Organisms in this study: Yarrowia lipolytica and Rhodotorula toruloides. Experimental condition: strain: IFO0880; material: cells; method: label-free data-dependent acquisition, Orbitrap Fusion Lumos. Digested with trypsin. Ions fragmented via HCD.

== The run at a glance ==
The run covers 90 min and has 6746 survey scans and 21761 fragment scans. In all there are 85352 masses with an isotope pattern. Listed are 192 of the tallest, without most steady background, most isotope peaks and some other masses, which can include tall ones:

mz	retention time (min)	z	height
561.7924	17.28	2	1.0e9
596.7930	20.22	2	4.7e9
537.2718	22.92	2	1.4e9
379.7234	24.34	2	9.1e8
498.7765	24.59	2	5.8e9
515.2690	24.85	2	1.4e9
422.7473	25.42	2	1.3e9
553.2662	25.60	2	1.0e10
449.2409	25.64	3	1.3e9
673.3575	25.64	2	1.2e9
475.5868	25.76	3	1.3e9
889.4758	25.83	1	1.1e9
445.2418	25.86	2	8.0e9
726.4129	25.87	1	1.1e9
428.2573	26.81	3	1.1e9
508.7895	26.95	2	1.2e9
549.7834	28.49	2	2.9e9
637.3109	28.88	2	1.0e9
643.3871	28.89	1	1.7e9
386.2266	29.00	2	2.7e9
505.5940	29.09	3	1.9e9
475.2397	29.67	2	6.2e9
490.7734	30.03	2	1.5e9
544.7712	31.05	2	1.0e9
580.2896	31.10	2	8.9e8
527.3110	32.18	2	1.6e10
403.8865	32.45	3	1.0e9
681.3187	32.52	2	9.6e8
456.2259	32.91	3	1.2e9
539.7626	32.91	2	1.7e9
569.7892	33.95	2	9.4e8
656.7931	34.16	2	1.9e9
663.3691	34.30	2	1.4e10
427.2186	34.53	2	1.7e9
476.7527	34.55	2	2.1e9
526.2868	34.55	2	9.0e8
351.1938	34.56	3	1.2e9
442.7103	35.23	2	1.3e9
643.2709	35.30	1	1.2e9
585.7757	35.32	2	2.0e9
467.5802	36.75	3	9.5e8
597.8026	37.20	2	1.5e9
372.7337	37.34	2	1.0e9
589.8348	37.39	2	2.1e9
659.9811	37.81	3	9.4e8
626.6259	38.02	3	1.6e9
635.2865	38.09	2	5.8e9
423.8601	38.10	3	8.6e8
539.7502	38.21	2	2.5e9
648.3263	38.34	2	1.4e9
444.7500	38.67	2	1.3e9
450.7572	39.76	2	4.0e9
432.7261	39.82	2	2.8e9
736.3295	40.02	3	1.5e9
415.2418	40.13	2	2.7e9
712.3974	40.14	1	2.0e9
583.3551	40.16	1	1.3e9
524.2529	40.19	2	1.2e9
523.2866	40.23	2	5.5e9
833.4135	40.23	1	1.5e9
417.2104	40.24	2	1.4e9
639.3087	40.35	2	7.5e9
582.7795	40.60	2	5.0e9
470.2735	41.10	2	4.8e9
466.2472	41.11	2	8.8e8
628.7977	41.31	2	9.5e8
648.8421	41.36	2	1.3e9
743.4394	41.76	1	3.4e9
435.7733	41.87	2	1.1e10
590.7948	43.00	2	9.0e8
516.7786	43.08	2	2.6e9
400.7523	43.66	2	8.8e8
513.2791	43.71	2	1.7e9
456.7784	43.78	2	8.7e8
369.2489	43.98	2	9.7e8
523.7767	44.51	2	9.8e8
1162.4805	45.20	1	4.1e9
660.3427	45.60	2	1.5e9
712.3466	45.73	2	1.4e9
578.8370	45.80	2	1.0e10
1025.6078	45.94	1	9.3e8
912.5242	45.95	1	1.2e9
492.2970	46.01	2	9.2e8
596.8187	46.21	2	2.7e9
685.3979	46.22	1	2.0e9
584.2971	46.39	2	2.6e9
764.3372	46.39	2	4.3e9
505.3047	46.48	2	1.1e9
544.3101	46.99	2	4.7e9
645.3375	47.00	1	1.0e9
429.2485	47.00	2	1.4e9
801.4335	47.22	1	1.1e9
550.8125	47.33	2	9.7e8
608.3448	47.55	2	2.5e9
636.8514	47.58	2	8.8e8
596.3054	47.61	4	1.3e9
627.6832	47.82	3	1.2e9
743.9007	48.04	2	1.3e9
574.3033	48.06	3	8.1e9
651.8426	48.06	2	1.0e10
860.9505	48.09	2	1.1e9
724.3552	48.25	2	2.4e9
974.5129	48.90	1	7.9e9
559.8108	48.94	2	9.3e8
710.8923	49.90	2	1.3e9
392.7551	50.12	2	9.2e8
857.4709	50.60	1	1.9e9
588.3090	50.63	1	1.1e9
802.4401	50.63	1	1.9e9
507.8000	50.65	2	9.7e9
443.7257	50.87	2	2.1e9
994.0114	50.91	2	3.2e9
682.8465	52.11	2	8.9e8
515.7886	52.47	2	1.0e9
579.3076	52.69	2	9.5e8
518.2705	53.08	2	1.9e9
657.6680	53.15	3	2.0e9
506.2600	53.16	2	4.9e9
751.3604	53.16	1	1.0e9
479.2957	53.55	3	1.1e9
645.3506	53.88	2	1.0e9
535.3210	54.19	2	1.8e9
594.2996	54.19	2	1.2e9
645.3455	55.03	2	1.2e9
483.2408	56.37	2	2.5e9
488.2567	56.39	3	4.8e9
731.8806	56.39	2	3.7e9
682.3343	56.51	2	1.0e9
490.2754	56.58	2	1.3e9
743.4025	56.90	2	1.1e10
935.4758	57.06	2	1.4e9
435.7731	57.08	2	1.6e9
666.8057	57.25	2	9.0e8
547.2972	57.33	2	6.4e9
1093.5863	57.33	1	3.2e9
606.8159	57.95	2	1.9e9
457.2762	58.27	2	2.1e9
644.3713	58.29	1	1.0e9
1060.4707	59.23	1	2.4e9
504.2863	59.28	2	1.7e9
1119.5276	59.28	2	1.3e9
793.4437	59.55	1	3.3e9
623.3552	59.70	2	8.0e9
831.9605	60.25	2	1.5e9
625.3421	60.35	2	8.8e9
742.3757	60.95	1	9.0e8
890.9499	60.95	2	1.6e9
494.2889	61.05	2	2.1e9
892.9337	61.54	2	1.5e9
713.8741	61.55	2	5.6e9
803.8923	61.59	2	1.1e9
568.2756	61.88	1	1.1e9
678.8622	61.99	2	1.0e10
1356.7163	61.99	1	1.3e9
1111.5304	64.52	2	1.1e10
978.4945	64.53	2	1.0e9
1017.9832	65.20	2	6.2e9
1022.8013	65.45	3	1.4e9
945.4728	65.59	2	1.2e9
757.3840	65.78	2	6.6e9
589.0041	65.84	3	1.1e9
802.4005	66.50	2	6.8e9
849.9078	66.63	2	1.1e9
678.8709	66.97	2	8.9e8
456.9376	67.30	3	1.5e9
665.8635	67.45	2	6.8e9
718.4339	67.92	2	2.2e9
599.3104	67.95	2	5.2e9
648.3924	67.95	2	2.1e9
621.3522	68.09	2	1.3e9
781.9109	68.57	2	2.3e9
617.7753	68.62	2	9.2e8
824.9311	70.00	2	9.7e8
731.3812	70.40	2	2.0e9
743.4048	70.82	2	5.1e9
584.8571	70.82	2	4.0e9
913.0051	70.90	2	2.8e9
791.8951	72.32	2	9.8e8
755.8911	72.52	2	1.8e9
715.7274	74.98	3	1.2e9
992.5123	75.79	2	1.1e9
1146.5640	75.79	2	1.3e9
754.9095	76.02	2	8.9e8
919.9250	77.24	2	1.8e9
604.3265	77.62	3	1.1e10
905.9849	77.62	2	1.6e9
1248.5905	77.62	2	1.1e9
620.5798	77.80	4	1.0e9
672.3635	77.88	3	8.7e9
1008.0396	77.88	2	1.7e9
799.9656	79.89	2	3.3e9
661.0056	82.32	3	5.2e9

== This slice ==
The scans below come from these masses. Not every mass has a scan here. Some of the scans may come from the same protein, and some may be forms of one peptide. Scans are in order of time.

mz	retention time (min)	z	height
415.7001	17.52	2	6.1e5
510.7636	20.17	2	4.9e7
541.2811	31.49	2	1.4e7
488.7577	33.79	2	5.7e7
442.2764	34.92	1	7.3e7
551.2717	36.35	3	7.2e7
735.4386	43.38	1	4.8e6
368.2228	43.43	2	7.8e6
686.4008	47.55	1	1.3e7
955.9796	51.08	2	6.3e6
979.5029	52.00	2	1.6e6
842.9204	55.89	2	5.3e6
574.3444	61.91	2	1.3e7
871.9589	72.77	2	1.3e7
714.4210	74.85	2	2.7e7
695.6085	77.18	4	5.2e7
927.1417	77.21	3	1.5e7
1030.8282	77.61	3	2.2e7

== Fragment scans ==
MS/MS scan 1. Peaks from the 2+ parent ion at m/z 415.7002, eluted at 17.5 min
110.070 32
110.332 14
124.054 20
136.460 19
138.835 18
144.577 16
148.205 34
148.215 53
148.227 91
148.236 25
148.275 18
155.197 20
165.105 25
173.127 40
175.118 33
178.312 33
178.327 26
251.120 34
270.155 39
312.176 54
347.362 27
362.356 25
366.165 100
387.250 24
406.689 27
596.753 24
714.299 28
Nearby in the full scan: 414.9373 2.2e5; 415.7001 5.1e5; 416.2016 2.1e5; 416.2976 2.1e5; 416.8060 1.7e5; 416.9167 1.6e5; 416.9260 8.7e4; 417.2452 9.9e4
Top candidate: not identified

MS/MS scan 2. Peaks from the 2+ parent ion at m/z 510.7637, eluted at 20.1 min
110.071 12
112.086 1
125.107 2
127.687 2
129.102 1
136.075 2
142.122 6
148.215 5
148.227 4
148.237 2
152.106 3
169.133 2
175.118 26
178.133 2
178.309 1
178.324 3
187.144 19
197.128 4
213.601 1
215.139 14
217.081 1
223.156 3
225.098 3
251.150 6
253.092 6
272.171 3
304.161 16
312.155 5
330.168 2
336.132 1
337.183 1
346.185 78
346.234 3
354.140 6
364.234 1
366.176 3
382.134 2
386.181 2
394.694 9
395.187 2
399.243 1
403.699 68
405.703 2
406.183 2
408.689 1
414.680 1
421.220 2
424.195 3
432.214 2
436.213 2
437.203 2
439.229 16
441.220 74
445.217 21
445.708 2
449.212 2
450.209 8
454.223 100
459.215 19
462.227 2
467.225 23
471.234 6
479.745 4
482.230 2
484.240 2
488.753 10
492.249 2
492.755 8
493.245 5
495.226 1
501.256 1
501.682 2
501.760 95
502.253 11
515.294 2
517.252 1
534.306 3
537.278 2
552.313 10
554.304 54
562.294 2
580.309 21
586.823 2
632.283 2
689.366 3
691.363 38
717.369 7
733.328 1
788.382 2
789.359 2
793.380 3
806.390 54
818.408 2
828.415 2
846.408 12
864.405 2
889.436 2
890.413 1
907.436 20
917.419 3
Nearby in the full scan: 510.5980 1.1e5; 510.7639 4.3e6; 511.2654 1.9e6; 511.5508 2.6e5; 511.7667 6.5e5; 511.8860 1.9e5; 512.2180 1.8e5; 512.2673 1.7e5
Top candidate: no reliable match

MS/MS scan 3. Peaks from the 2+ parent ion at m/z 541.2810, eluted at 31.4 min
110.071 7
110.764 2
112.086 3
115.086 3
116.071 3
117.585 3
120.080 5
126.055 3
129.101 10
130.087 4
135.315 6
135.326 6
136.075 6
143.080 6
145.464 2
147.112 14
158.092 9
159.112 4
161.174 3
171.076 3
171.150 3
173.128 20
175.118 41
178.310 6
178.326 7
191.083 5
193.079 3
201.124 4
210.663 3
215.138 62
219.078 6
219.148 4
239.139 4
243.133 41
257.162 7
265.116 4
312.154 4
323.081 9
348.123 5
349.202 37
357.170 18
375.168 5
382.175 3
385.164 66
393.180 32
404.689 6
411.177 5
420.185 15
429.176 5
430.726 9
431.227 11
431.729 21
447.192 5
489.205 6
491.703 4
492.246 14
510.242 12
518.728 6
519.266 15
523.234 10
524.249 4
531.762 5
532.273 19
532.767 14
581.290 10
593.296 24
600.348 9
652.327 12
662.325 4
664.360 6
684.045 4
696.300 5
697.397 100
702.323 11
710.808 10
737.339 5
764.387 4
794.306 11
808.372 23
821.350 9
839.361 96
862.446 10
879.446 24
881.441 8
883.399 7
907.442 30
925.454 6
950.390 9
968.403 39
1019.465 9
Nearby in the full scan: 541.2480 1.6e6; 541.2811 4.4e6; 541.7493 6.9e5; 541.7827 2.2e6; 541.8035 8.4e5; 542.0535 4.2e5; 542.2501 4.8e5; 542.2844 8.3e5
Top candidate: C(+125.05)RPPTGAVR
Estimated confidence: 0.55
Next best: none close
Matched peaks: immonium R-NH3 (112.086); y1-NH3 (158.092); y1 (175.118); y2-NH3 (257.162); y7^2+ (349.202); a2 (357.170); b2 (385.164); b7^2+ (404.689); prec-H2O^2+ (532.273); prec-NH3^2+ (532.767); y6 (600.348); y7 (697.397); b6 (737.339); b7 (808.372); a8 (879.446); b8 (907.442)

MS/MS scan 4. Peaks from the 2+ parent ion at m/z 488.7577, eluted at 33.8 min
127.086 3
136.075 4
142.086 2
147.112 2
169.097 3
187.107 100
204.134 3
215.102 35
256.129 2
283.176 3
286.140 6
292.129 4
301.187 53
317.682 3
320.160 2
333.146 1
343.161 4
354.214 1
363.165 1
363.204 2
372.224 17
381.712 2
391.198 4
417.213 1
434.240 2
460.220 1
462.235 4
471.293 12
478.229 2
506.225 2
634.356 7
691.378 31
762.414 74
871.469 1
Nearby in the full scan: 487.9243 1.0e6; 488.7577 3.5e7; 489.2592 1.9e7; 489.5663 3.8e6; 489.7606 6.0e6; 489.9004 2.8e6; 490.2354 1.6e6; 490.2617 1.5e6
Top candidate: DVAGYVAPGK
Estimated confidence: 0.99
Next best: none close
Matched peaks: immonium Y (136.075); y1 (147.112); int(AP) (169.097); a2 (187.107); y2 (204.134); b2 (215.102); y3-H2O (283.176); b3 (286.140); int(AGY) (292.129); y3 (301.187); y6^2+ (317.682); int(GYV) (320.160); b4 (343.161); y4-H2O (354.214); y4 (372.224); y8^2+ (381.712); int(VAGY) (391.198); y5 (471.293); a5 (478.229); b5 (506.225); y6 (634.356); y7 (691.378); y8 (762.414)

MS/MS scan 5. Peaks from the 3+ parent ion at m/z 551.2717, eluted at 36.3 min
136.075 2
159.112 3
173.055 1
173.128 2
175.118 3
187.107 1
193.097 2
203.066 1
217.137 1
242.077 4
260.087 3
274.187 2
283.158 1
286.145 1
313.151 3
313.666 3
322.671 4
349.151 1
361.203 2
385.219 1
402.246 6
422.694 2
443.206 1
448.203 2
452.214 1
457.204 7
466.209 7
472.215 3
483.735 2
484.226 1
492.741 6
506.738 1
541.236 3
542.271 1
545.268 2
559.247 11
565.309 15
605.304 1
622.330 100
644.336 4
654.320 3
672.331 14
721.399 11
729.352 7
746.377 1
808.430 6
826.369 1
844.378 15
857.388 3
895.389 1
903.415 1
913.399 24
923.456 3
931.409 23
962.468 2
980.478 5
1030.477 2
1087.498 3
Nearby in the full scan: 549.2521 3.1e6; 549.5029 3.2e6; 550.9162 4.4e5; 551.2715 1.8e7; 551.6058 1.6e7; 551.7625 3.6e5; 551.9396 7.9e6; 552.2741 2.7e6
Top candidate: ERGESIGDSVGYQVR
Estimated confidence: 0.99
Next best: none close
Matched peaks: immonium Y (136.075); int(SV-CO) (159.112); int(GD) (173.055); y1 (175.118); int(SV) (187.107); int(DS) (203.066); int(GDS-H2O) (242.077); int(GDS) (260.087); y2 (274.187); y4^2+ (283.158); int(GYQ) (349.151); y6^2+ (361.203); y3-NH3 (385.219); y3 (402.246); b8^2+ (422.694); b9-H2O^2+ (457.204); b9^2+ (466.209); b4 (472.215); b10-H2O^2+ (506.738); b5-H2O (541.236); prec-H2O^3+ (545.268); b5 (559.247); y4 (565.309); y5-NH3 (605.304); y5 (622.330); a6 (644.336); b6-H2O (654.320); b6 (672.331); y6 (721.399); b7 (729.352); y7 (808.430); b8-H2O (826.369); b8 (844.378); a9 (903.415); b9-H2O (913.399); y8 (923.456); b9 (931.409); y9-H2O (962.468); y9 (980.478); b10 (1030.477); b11 (1087.498)

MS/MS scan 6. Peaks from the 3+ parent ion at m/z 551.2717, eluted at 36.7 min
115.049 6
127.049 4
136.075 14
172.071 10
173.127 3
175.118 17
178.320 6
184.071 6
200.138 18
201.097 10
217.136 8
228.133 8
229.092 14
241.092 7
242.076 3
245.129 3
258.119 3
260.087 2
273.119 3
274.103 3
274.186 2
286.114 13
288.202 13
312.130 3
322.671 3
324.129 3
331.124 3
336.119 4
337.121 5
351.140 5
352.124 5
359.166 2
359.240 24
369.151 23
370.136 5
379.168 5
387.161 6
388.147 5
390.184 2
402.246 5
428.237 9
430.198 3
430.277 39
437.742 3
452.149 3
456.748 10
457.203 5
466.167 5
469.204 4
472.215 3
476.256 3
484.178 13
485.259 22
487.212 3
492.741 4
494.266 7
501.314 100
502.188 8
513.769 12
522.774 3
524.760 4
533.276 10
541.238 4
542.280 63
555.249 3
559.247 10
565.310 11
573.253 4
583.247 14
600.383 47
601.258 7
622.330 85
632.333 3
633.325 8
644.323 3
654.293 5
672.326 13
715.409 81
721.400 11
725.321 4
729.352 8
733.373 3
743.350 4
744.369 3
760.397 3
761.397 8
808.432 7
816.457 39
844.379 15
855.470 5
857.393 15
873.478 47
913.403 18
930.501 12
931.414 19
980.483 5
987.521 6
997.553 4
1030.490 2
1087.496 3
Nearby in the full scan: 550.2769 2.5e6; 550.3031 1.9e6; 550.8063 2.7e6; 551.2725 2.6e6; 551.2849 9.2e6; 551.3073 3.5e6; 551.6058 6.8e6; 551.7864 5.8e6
Same precursor as scan 5 and at about the same time. The peaks in common include scan 5's y1, y2, y3, y4, y5, y6, y7 and y9.
Top candidate: ERGESIGDSVGYQVR
Estimated confidence: 0.99
Next best: none close
Matched peaks: immonium Y (136.075); y1 (175.118); int(GDS-H2O) (242.076); int(GDS) (260.087); int(GES) (274.103); y2 (274.186); y3 (402.246); b9-H2O^2+ (457.203); b4 (472.215); b5-H2O (541.238); b5 (559.247); y4 (565.310); y5 (622.330); b6 (672.326); y6 (721.400); b7 (729.352); y7 (808.432); b8 (844.379); b9-H2O (913.403); b9 (931.414); y9 (980.483); b10 (1030.490); b11 (1087.496)

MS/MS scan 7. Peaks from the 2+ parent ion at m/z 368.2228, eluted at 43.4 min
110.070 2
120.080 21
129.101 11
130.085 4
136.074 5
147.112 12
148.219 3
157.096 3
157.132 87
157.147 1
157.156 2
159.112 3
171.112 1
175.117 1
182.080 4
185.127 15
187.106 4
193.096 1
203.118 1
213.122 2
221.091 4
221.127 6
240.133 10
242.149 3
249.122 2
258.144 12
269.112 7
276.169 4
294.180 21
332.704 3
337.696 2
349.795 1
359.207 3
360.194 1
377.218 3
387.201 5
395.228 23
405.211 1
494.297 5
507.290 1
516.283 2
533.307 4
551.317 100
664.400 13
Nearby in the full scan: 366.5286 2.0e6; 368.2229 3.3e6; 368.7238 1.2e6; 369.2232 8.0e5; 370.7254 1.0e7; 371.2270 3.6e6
Top candidate: ALGVTFK
Estimated confidence: 0.95
Next best: none close
Matched peaks: immonium F (120.080); y1-H2O (129.101); y1-NH3 (130.085); y1 (147.112); int(GV) (157.096); a2 (157.132); int(LG) (171.112); b2 (185.127); int(TF-CO) (221.127); int(GVT-H2O) (240.133); b3 (242.149); int(TF) (249.122); int(GVT) (258.144); y2-H2O (276.169); y2 (294.180); y6^2+ (332.704); y3-H2O (377.218); y3 (395.228); int(GVTF) (405.211); y4 (494.297); y5-H2O (533.307); y5 (551.317); y6 (664.400)

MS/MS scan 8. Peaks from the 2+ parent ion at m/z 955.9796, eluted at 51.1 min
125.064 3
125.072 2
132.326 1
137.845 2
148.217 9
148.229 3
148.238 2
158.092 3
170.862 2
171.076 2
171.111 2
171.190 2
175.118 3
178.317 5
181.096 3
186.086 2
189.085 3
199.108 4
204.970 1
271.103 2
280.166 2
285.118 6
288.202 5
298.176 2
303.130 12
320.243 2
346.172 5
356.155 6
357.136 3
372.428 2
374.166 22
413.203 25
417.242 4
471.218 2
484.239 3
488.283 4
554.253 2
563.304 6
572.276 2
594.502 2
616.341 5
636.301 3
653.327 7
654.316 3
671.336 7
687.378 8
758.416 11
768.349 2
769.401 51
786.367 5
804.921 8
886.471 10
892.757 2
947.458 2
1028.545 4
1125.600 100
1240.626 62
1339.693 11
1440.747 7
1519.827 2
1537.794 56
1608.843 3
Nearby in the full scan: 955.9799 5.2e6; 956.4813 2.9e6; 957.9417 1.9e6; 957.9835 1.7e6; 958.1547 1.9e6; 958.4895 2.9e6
Top candidate: STNAPTVDPAAQAAQAELR
Estimated confidence: 0.99
Next best: none close
Matched peaks: y1-NH3 (158.092); b2-H2O (171.076); int(PT-CO) (171.111); y1 (175.118); int(PT-H2O) (181.096); int(NA) (186.086); b2 (189.085); int(PT) (199.108); int(PTV-H2O) (280.166); b3-H2O (285.118); y2 (288.202); int(PTV) (298.176); b3 (303.130); a4 (346.172); b4-H2O (356.155); b4-NH3 (357.136); b4 (374.166); int(PTVD) (413.203); y3 (417.242); b5 (471.218); y4 (488.283); b6-H2O (554.253); y11^2+ (563.304); y5 (616.341); b7-H2O (653.327); b7-NH3 (654.316); b7 (671.336); y6 (687.378); y7 (758.416); b8-H2O (768.349); y15^2+ (769.401); b8 (786.367); y16^2+ (804.921); y8 (886.471); prec-NH3^2+ (947.458); y10 (1028.545); y11 (1125.600); y12 (1240.626); y13 (1339.693); y14 (1440.747); y15 (1537.794); y16 (1608.843)

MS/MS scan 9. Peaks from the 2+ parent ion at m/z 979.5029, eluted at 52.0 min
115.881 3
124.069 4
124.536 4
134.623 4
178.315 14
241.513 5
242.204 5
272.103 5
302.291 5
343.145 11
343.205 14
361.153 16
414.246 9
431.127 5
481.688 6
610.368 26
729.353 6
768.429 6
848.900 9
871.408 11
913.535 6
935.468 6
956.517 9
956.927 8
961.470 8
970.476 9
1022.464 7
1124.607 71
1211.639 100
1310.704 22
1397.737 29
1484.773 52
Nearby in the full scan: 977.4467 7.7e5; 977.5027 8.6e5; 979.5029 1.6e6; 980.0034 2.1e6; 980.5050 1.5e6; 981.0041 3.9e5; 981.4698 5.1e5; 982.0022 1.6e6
Top candidate: AMSAISSVSPASTSAPVAPAR
Estimated confidence: 0.99
Next best: none close
Matched peaks: b3-H2O (272.103); b4-H2O (343.145); y3 (343.205); b4 (361.153); y4 (414.246); y6 (610.368); b8-H2O (729.353); y8 (768.429); y20-NH3^2+ (935.468); y10 (956.517); y12 (1124.607); y13 (1211.639); y14 (1310.704); y15 (1397.737); y16 (1484.773)

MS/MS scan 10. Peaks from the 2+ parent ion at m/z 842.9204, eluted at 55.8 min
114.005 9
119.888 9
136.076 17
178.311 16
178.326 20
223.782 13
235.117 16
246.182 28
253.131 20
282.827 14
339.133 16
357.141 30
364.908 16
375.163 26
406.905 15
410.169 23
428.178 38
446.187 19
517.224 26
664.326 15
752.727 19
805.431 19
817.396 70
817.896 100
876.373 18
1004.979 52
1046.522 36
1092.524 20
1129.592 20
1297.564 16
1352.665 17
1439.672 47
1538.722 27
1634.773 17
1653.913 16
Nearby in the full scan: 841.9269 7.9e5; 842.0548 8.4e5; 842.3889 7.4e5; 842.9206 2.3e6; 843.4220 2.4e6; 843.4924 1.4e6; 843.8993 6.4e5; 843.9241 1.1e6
Top candidate: none found

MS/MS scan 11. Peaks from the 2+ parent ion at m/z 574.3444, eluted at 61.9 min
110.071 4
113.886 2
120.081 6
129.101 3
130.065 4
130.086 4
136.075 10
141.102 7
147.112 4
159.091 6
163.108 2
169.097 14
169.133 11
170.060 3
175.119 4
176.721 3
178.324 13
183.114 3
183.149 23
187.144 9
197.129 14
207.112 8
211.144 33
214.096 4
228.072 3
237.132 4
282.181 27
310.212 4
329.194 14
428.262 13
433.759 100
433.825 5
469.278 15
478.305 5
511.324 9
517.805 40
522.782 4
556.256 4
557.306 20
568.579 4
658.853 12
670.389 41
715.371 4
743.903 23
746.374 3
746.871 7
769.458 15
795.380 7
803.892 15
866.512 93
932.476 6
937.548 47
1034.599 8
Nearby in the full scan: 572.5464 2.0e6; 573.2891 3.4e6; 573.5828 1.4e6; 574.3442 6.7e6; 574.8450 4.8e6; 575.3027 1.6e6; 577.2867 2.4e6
Top candidate: LPAPVIEVPGR
Estimated confidence: 0.99
Next best: none close
Matched peaks: int(PA-CO) (141.102); int(PA) (169.097); int(PV-CO) (169.133); y1 (175.119); a2 (183.149); int(PV) (197.129); b2 (211.144); b3 (282.181); int(PVI) (310.212); y3 (329.194); y4 (428.262); y8^2+ (433.759); y9^2+ (469.278); b5 (478.305); y10^2+ (517.805); y5 (557.306); y6 (670.389); y7 (769.458); y8 (866.512); y9 (937.548); y10 (1034.599)

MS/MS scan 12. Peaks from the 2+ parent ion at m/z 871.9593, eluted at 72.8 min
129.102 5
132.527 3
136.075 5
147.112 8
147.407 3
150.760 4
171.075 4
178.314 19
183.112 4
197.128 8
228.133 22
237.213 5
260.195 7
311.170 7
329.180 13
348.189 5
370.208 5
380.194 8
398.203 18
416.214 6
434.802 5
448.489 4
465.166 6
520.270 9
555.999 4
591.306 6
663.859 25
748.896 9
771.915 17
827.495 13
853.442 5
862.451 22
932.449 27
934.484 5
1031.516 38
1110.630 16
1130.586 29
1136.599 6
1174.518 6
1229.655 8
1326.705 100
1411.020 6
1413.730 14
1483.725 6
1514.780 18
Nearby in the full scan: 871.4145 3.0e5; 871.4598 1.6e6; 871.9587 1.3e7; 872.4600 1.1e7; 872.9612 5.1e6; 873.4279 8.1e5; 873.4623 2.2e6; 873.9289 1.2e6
Top candidate: INTSPVVVC(+125.05)LAATGSGK as its M+1 isotope
Estimated confidence: 0.99
Next best: none close
Matched peaks: y1-H2O (129.102); y1 (147.112); int(PV) (197.128); b2 (228.133); b3-H2O (311.170); b3 (329.180); y4 (348.189); b4-H2O (398.203); b4 (416.214); y6 (520.270); y7 (591.306); y13^2+ (663.859); y15-H2O^2+ (748.896); prec-H2O^2+ (862.451); y9 (932.449); y10 (1031.516); y11 (1130.586); y12 (1229.655); y13 (1326.705); y14 (1413.730); y15 (1514.780)

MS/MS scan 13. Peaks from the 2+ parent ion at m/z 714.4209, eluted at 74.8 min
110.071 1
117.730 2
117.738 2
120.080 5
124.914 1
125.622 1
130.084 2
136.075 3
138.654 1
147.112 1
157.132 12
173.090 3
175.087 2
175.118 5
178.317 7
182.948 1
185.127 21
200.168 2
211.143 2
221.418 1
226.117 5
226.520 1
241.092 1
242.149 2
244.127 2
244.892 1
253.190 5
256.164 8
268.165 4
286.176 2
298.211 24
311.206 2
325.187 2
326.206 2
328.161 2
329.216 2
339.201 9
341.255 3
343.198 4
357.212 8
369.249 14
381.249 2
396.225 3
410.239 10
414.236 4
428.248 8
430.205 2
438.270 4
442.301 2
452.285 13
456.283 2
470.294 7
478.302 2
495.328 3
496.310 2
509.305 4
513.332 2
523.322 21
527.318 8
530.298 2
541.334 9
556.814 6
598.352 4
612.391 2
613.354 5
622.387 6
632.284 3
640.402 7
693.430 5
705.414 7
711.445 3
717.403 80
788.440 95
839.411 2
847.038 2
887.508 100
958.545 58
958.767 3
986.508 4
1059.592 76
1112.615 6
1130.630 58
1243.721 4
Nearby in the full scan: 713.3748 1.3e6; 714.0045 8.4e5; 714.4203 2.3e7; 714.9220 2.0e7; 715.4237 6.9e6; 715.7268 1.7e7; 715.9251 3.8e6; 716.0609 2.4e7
Top candidate: ALIATAVAPNFAIR
Estimated confidence: 0.99
Next best: none close
Matched peaks: immonium F (120.080); a2 (157.132); int(AT) (173.090); y1 (175.118); b2 (185.127); int(ATA-H2O) (226.117); int(AVA) (242.149); int(ATA) (244.127); int(VAP) (268.165); int(IAT) (286.176); b3 (298.211); int(AVAP) (339.201); a4 (341.255); int(ATAV) (343.198); int(IATA) (357.212); b4 (369.249); int(APNF) (430.205); a5 (442.301); b5-H2O (452.285); b5 (470.294); b6-H2O (523.322); y10^2+ (530.298); b6 (541.334); y11-H2O^2+ (556.814); y12-H2O^2+ (613.354); b7-H2O (622.387); b7 (640.402); b8-H2O (693.430); prec-H2O^2+ (705.414); b8 (711.445); y6 (717.403); y7 (788.440); y8 (887.508); y9 (958.545); y10 (1059.592); y11-H2O (1112.615); y11 (1130.630); y12 (1243.721)

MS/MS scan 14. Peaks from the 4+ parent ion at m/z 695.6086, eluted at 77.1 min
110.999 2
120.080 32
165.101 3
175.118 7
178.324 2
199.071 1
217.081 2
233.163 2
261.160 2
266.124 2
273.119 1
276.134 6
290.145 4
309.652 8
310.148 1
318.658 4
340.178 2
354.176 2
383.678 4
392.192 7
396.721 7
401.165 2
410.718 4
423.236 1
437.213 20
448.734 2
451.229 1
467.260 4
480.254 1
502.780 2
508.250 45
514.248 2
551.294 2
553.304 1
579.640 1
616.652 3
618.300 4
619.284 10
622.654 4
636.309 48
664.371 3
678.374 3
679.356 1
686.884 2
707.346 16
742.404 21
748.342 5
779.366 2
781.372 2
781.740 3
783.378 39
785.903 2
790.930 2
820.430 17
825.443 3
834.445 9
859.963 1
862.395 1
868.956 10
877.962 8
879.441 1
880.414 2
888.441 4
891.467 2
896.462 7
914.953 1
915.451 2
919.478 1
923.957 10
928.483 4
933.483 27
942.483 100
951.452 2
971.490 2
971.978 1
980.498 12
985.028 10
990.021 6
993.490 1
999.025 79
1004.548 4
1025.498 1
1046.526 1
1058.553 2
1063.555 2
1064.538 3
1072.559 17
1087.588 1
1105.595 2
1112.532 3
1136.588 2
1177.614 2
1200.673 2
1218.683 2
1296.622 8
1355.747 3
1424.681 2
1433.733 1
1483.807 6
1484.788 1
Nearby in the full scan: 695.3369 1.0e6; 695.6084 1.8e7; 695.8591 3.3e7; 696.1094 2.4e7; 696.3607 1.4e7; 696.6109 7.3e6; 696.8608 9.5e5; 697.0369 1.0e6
Top candidate: LAEHGQAILATIHQPSSELFQAFDR
Estimated confidence: 0.99
Next best: none close
Matched peaks: immonium F (120.080); y1 (175.118); int(SE-H2O) (199.071); int(SE) (217.081); int(LF-CO) (233.163); int(LF) (261.160); int(HQ) (266.124); y2-NH3 (273.119); int(FQ) (276.134); y2 (290.145); b6-H2O^2+ (309.652); b6-NH3^2+ (310.148); b6^2+ (318.658); b7^2+ (354.176); y6-NH3^2+ (383.678); y6^2+ (392.192); int(PSSE) (401.165); b8^2+ (410.718); a4 (423.236); y3 (437.213); y7^2+ (448.734); b4 (451.229); b9^2+ (467.260); a5 (480.254); b10^2+ (502.780); b5 (508.250); int(PSSEL) (514.248); b11^2+ (553.304); b6-H2O (618.300); b6-NH3 (619.284); b6 (636.309); b13^2+ (678.374); a7 (679.356); b7 (707.346); b14^2+ (742.404); y13^2+ (781.372); b22^3+ (781.740); y6 (783.378); b15^2+ (790.930); b8 (820.430); b16-H2O^2+ (825.443); b16^2+ (834.445); b17-H2O^2+ (868.956); b17^2+ (877.962); y7-NH3 (879.441); y15^2+ (888.441); y7 (896.462); y16-H2O^2+ (914.953); y16-NH3^2+ (915.451); y16^2+ (923.957); b18-H2O^2+ (933.483); b18^2+ (942.483); y17-H2O^2+ (971.490); y17-NH3^2+ (971.978); y17^2+ (980.498); b19-H2O^2+ (990.021); b19^2+ (999.025); b10 (1004.548); y8 (1025.498); b20-H2O^2+ (1063.555); b20^2+ (1072.559); b11-H2O (1087.588); b11 (1105.595); y9 (1112.532); b21^2+ (1136.588); b12-H2O (1200.673); b12 (1218.683); y11 (1296.622); b13 (1355.747); y12 (1424.681); b14 (1483.807)

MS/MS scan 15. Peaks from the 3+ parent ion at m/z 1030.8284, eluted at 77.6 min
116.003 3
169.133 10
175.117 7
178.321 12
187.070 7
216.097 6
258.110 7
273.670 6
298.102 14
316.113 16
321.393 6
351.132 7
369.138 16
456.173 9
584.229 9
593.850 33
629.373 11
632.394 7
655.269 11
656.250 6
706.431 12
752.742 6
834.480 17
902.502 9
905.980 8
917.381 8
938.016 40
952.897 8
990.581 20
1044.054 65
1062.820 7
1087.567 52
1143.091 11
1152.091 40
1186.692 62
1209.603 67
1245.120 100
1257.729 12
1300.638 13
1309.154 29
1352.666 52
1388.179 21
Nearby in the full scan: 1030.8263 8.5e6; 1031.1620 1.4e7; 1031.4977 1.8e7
Top candidate: EGEASQADESPDAGRDFAAPVGVQFATVLR
Estimated confidence: 0.99
Next best: none close
Matched peaks: y1 (175.117); b2 (187.070); int(SQ) (216.097); int(GEA) (258.110); b3-H2O (298.102); b3 (316.113); b4-H2O (369.138); b5-H2O (456.173); b6-H2O (584.229); y11^2+ (593.850); y12^2+ (629.373); b7-H2O (655.269); b7-NH3 (656.250); y6 (706.431); y7 (834.480); y17^2+ (902.502); b18^2+ (917.381); y18^2+ (938.016); b19^2+ (952.897); y9 (990.581); y20^2+ (1044.054); y21^2+ (1087.567); y22-H2O^2+ (1143.091); y22^2+ (1152.091); y11 (1186.692); y23^2+ (1209.603); y24^2+ (1245.120); y12 (1257.729); y25-NH3^2+ (1300.638); y25^2+ (1309.154); y26^2+ (1352.666); y27^2+ (1388.179)

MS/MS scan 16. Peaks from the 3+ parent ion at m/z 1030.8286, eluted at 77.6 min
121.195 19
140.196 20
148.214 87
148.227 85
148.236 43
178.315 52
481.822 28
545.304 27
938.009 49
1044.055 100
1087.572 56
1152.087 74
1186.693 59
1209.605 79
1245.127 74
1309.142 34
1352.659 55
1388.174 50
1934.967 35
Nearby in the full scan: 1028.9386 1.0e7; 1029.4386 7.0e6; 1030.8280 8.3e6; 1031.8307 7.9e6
Same precursor as scan 15 and at about the same time. Recurring here: scan 15's y20^2+, y21^2+, y22^2+, y23^2+, y24^2+, y25^2+, y26^2+ and y27^2+.
Top candidate: EGEASQADESPDAGRDFAAPVGVQFATVLR
Estimated confidence: 0.90
Next best: none close
Matched peaks: y18^2+ (938.009); y20^2+ (1044.055); y21^2+ (1087.572); y22^2+ (1152.087); y11 (1186.693); y23^2+ (1209.605); y24^2+ (1245.127); y25^2+ (1309.142); y26^2+ (1352.659); y27^2+ (1388.174)

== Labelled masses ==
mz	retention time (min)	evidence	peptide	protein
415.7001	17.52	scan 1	no label	-
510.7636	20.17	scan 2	no label	-
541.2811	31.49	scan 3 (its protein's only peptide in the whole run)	C(+125.05)RPPTGAVR (uncertain)	RHTO0S02e11386g1_1 (A0A061AR04), if the peptide is right (rests on one peptide)
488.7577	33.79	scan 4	DVAGYVAPGK	ABC-2 type transporter-domain containing protein (A0A2T0A989)
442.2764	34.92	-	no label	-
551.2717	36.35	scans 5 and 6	ERGESIGDSVGYQVR	BY PROTMAP: gi|342319447|gb|EGU11395.1| DEAH box polypeptide 36 [Rhodotorula glutinis ATCC 204091] (A0A0K3CT09)
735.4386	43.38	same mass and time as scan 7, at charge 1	ALGVTFK	ABC-2 type transporter-domain containing protein (A0A2T0A989)
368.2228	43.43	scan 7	ALGVTFK	ABC-2 type transporter-domain containing protein (A0A2T0A989)
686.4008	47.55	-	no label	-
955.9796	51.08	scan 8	STNAPTVDPAAQAAQAELR	BY PROTMAP: gi|342319447|gb|EGU11395.1| DEAH box polypeptide 36 [Rhodotorula glutinis ATCC 204091] (A0A0K3CT09)
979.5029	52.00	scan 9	AMSAISSVSPASTSAPVAPAR	BY PROTMAP: gi|342319447|gb|EGU11395.1| DEAH box polypeptide 36 [Rhodotorula glutinis ATCC 204091] (A0A0K3CT09)
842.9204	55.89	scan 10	no label	-
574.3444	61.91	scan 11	LPAPVIEVPGR	BY PROTMAP: gi|342319447|gb|EGU11395.1| DEAH box polypeptide 36 [Rhodotorula glutinis ATCC 204091] (A0A0K3CT09)
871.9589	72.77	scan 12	INTSPVVVC(+125.05)LAATGSGK as its M+1 isotope	BY PROTMAP: gi|342319447|gb|EGU11395.1| DEAH box polypeptide 36 [Rhodotorula glutinis ATCC 204091] (A0A0K3CT09)
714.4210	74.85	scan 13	ALIATAVAPNFAIR	BY PROTMAP: gi|342319447|gb|EGU11395.1| DEAH box polypeptide 36 [Rhodotorula glutinis ATCC 204091] (A0A0K3CT09)
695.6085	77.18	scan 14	LAEHGQAILATIHQPSSELFQAFDR	ABC-2 type transporter-domain containing protein (A0A2T0A989)
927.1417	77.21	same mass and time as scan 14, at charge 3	LAEHGQAILATIHQPSSELFQAFDR	ABC-2 type transporter-domain containing protein (A0A2T0A989)
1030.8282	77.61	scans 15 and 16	EGEASQADESPDAGRDFAAPVGVQFATVLR	ABC-2 type transporter-domain containing protein (A0A2T0A989)

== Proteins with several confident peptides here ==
- Scans 4, 7, 14, 15 and 16: 4 peptides of ABC-2 type transporter-domain containing protein (AAT19DRAFT_14911, A0A2T0A989). These scans cover residues 186-192, 939-948, 1105-1129 and 1215-1244 of its 1590 residues.
- Scans 5, 6, 8, 9, 11, 12 and 13: 6 peptides of BY PROTMAP: gi|342319447|gb|EGU11395.1| DEAH box polypeptide 36 [Rhodotorula glutinis ATCC 204091] (FGENESH: predicted gene_13.27, A0A0K3CT09). These scans cover residues 455-473, 522-538, 581-595, 700-710, 1170-1183 and 1860-1880 of its 2277 residues.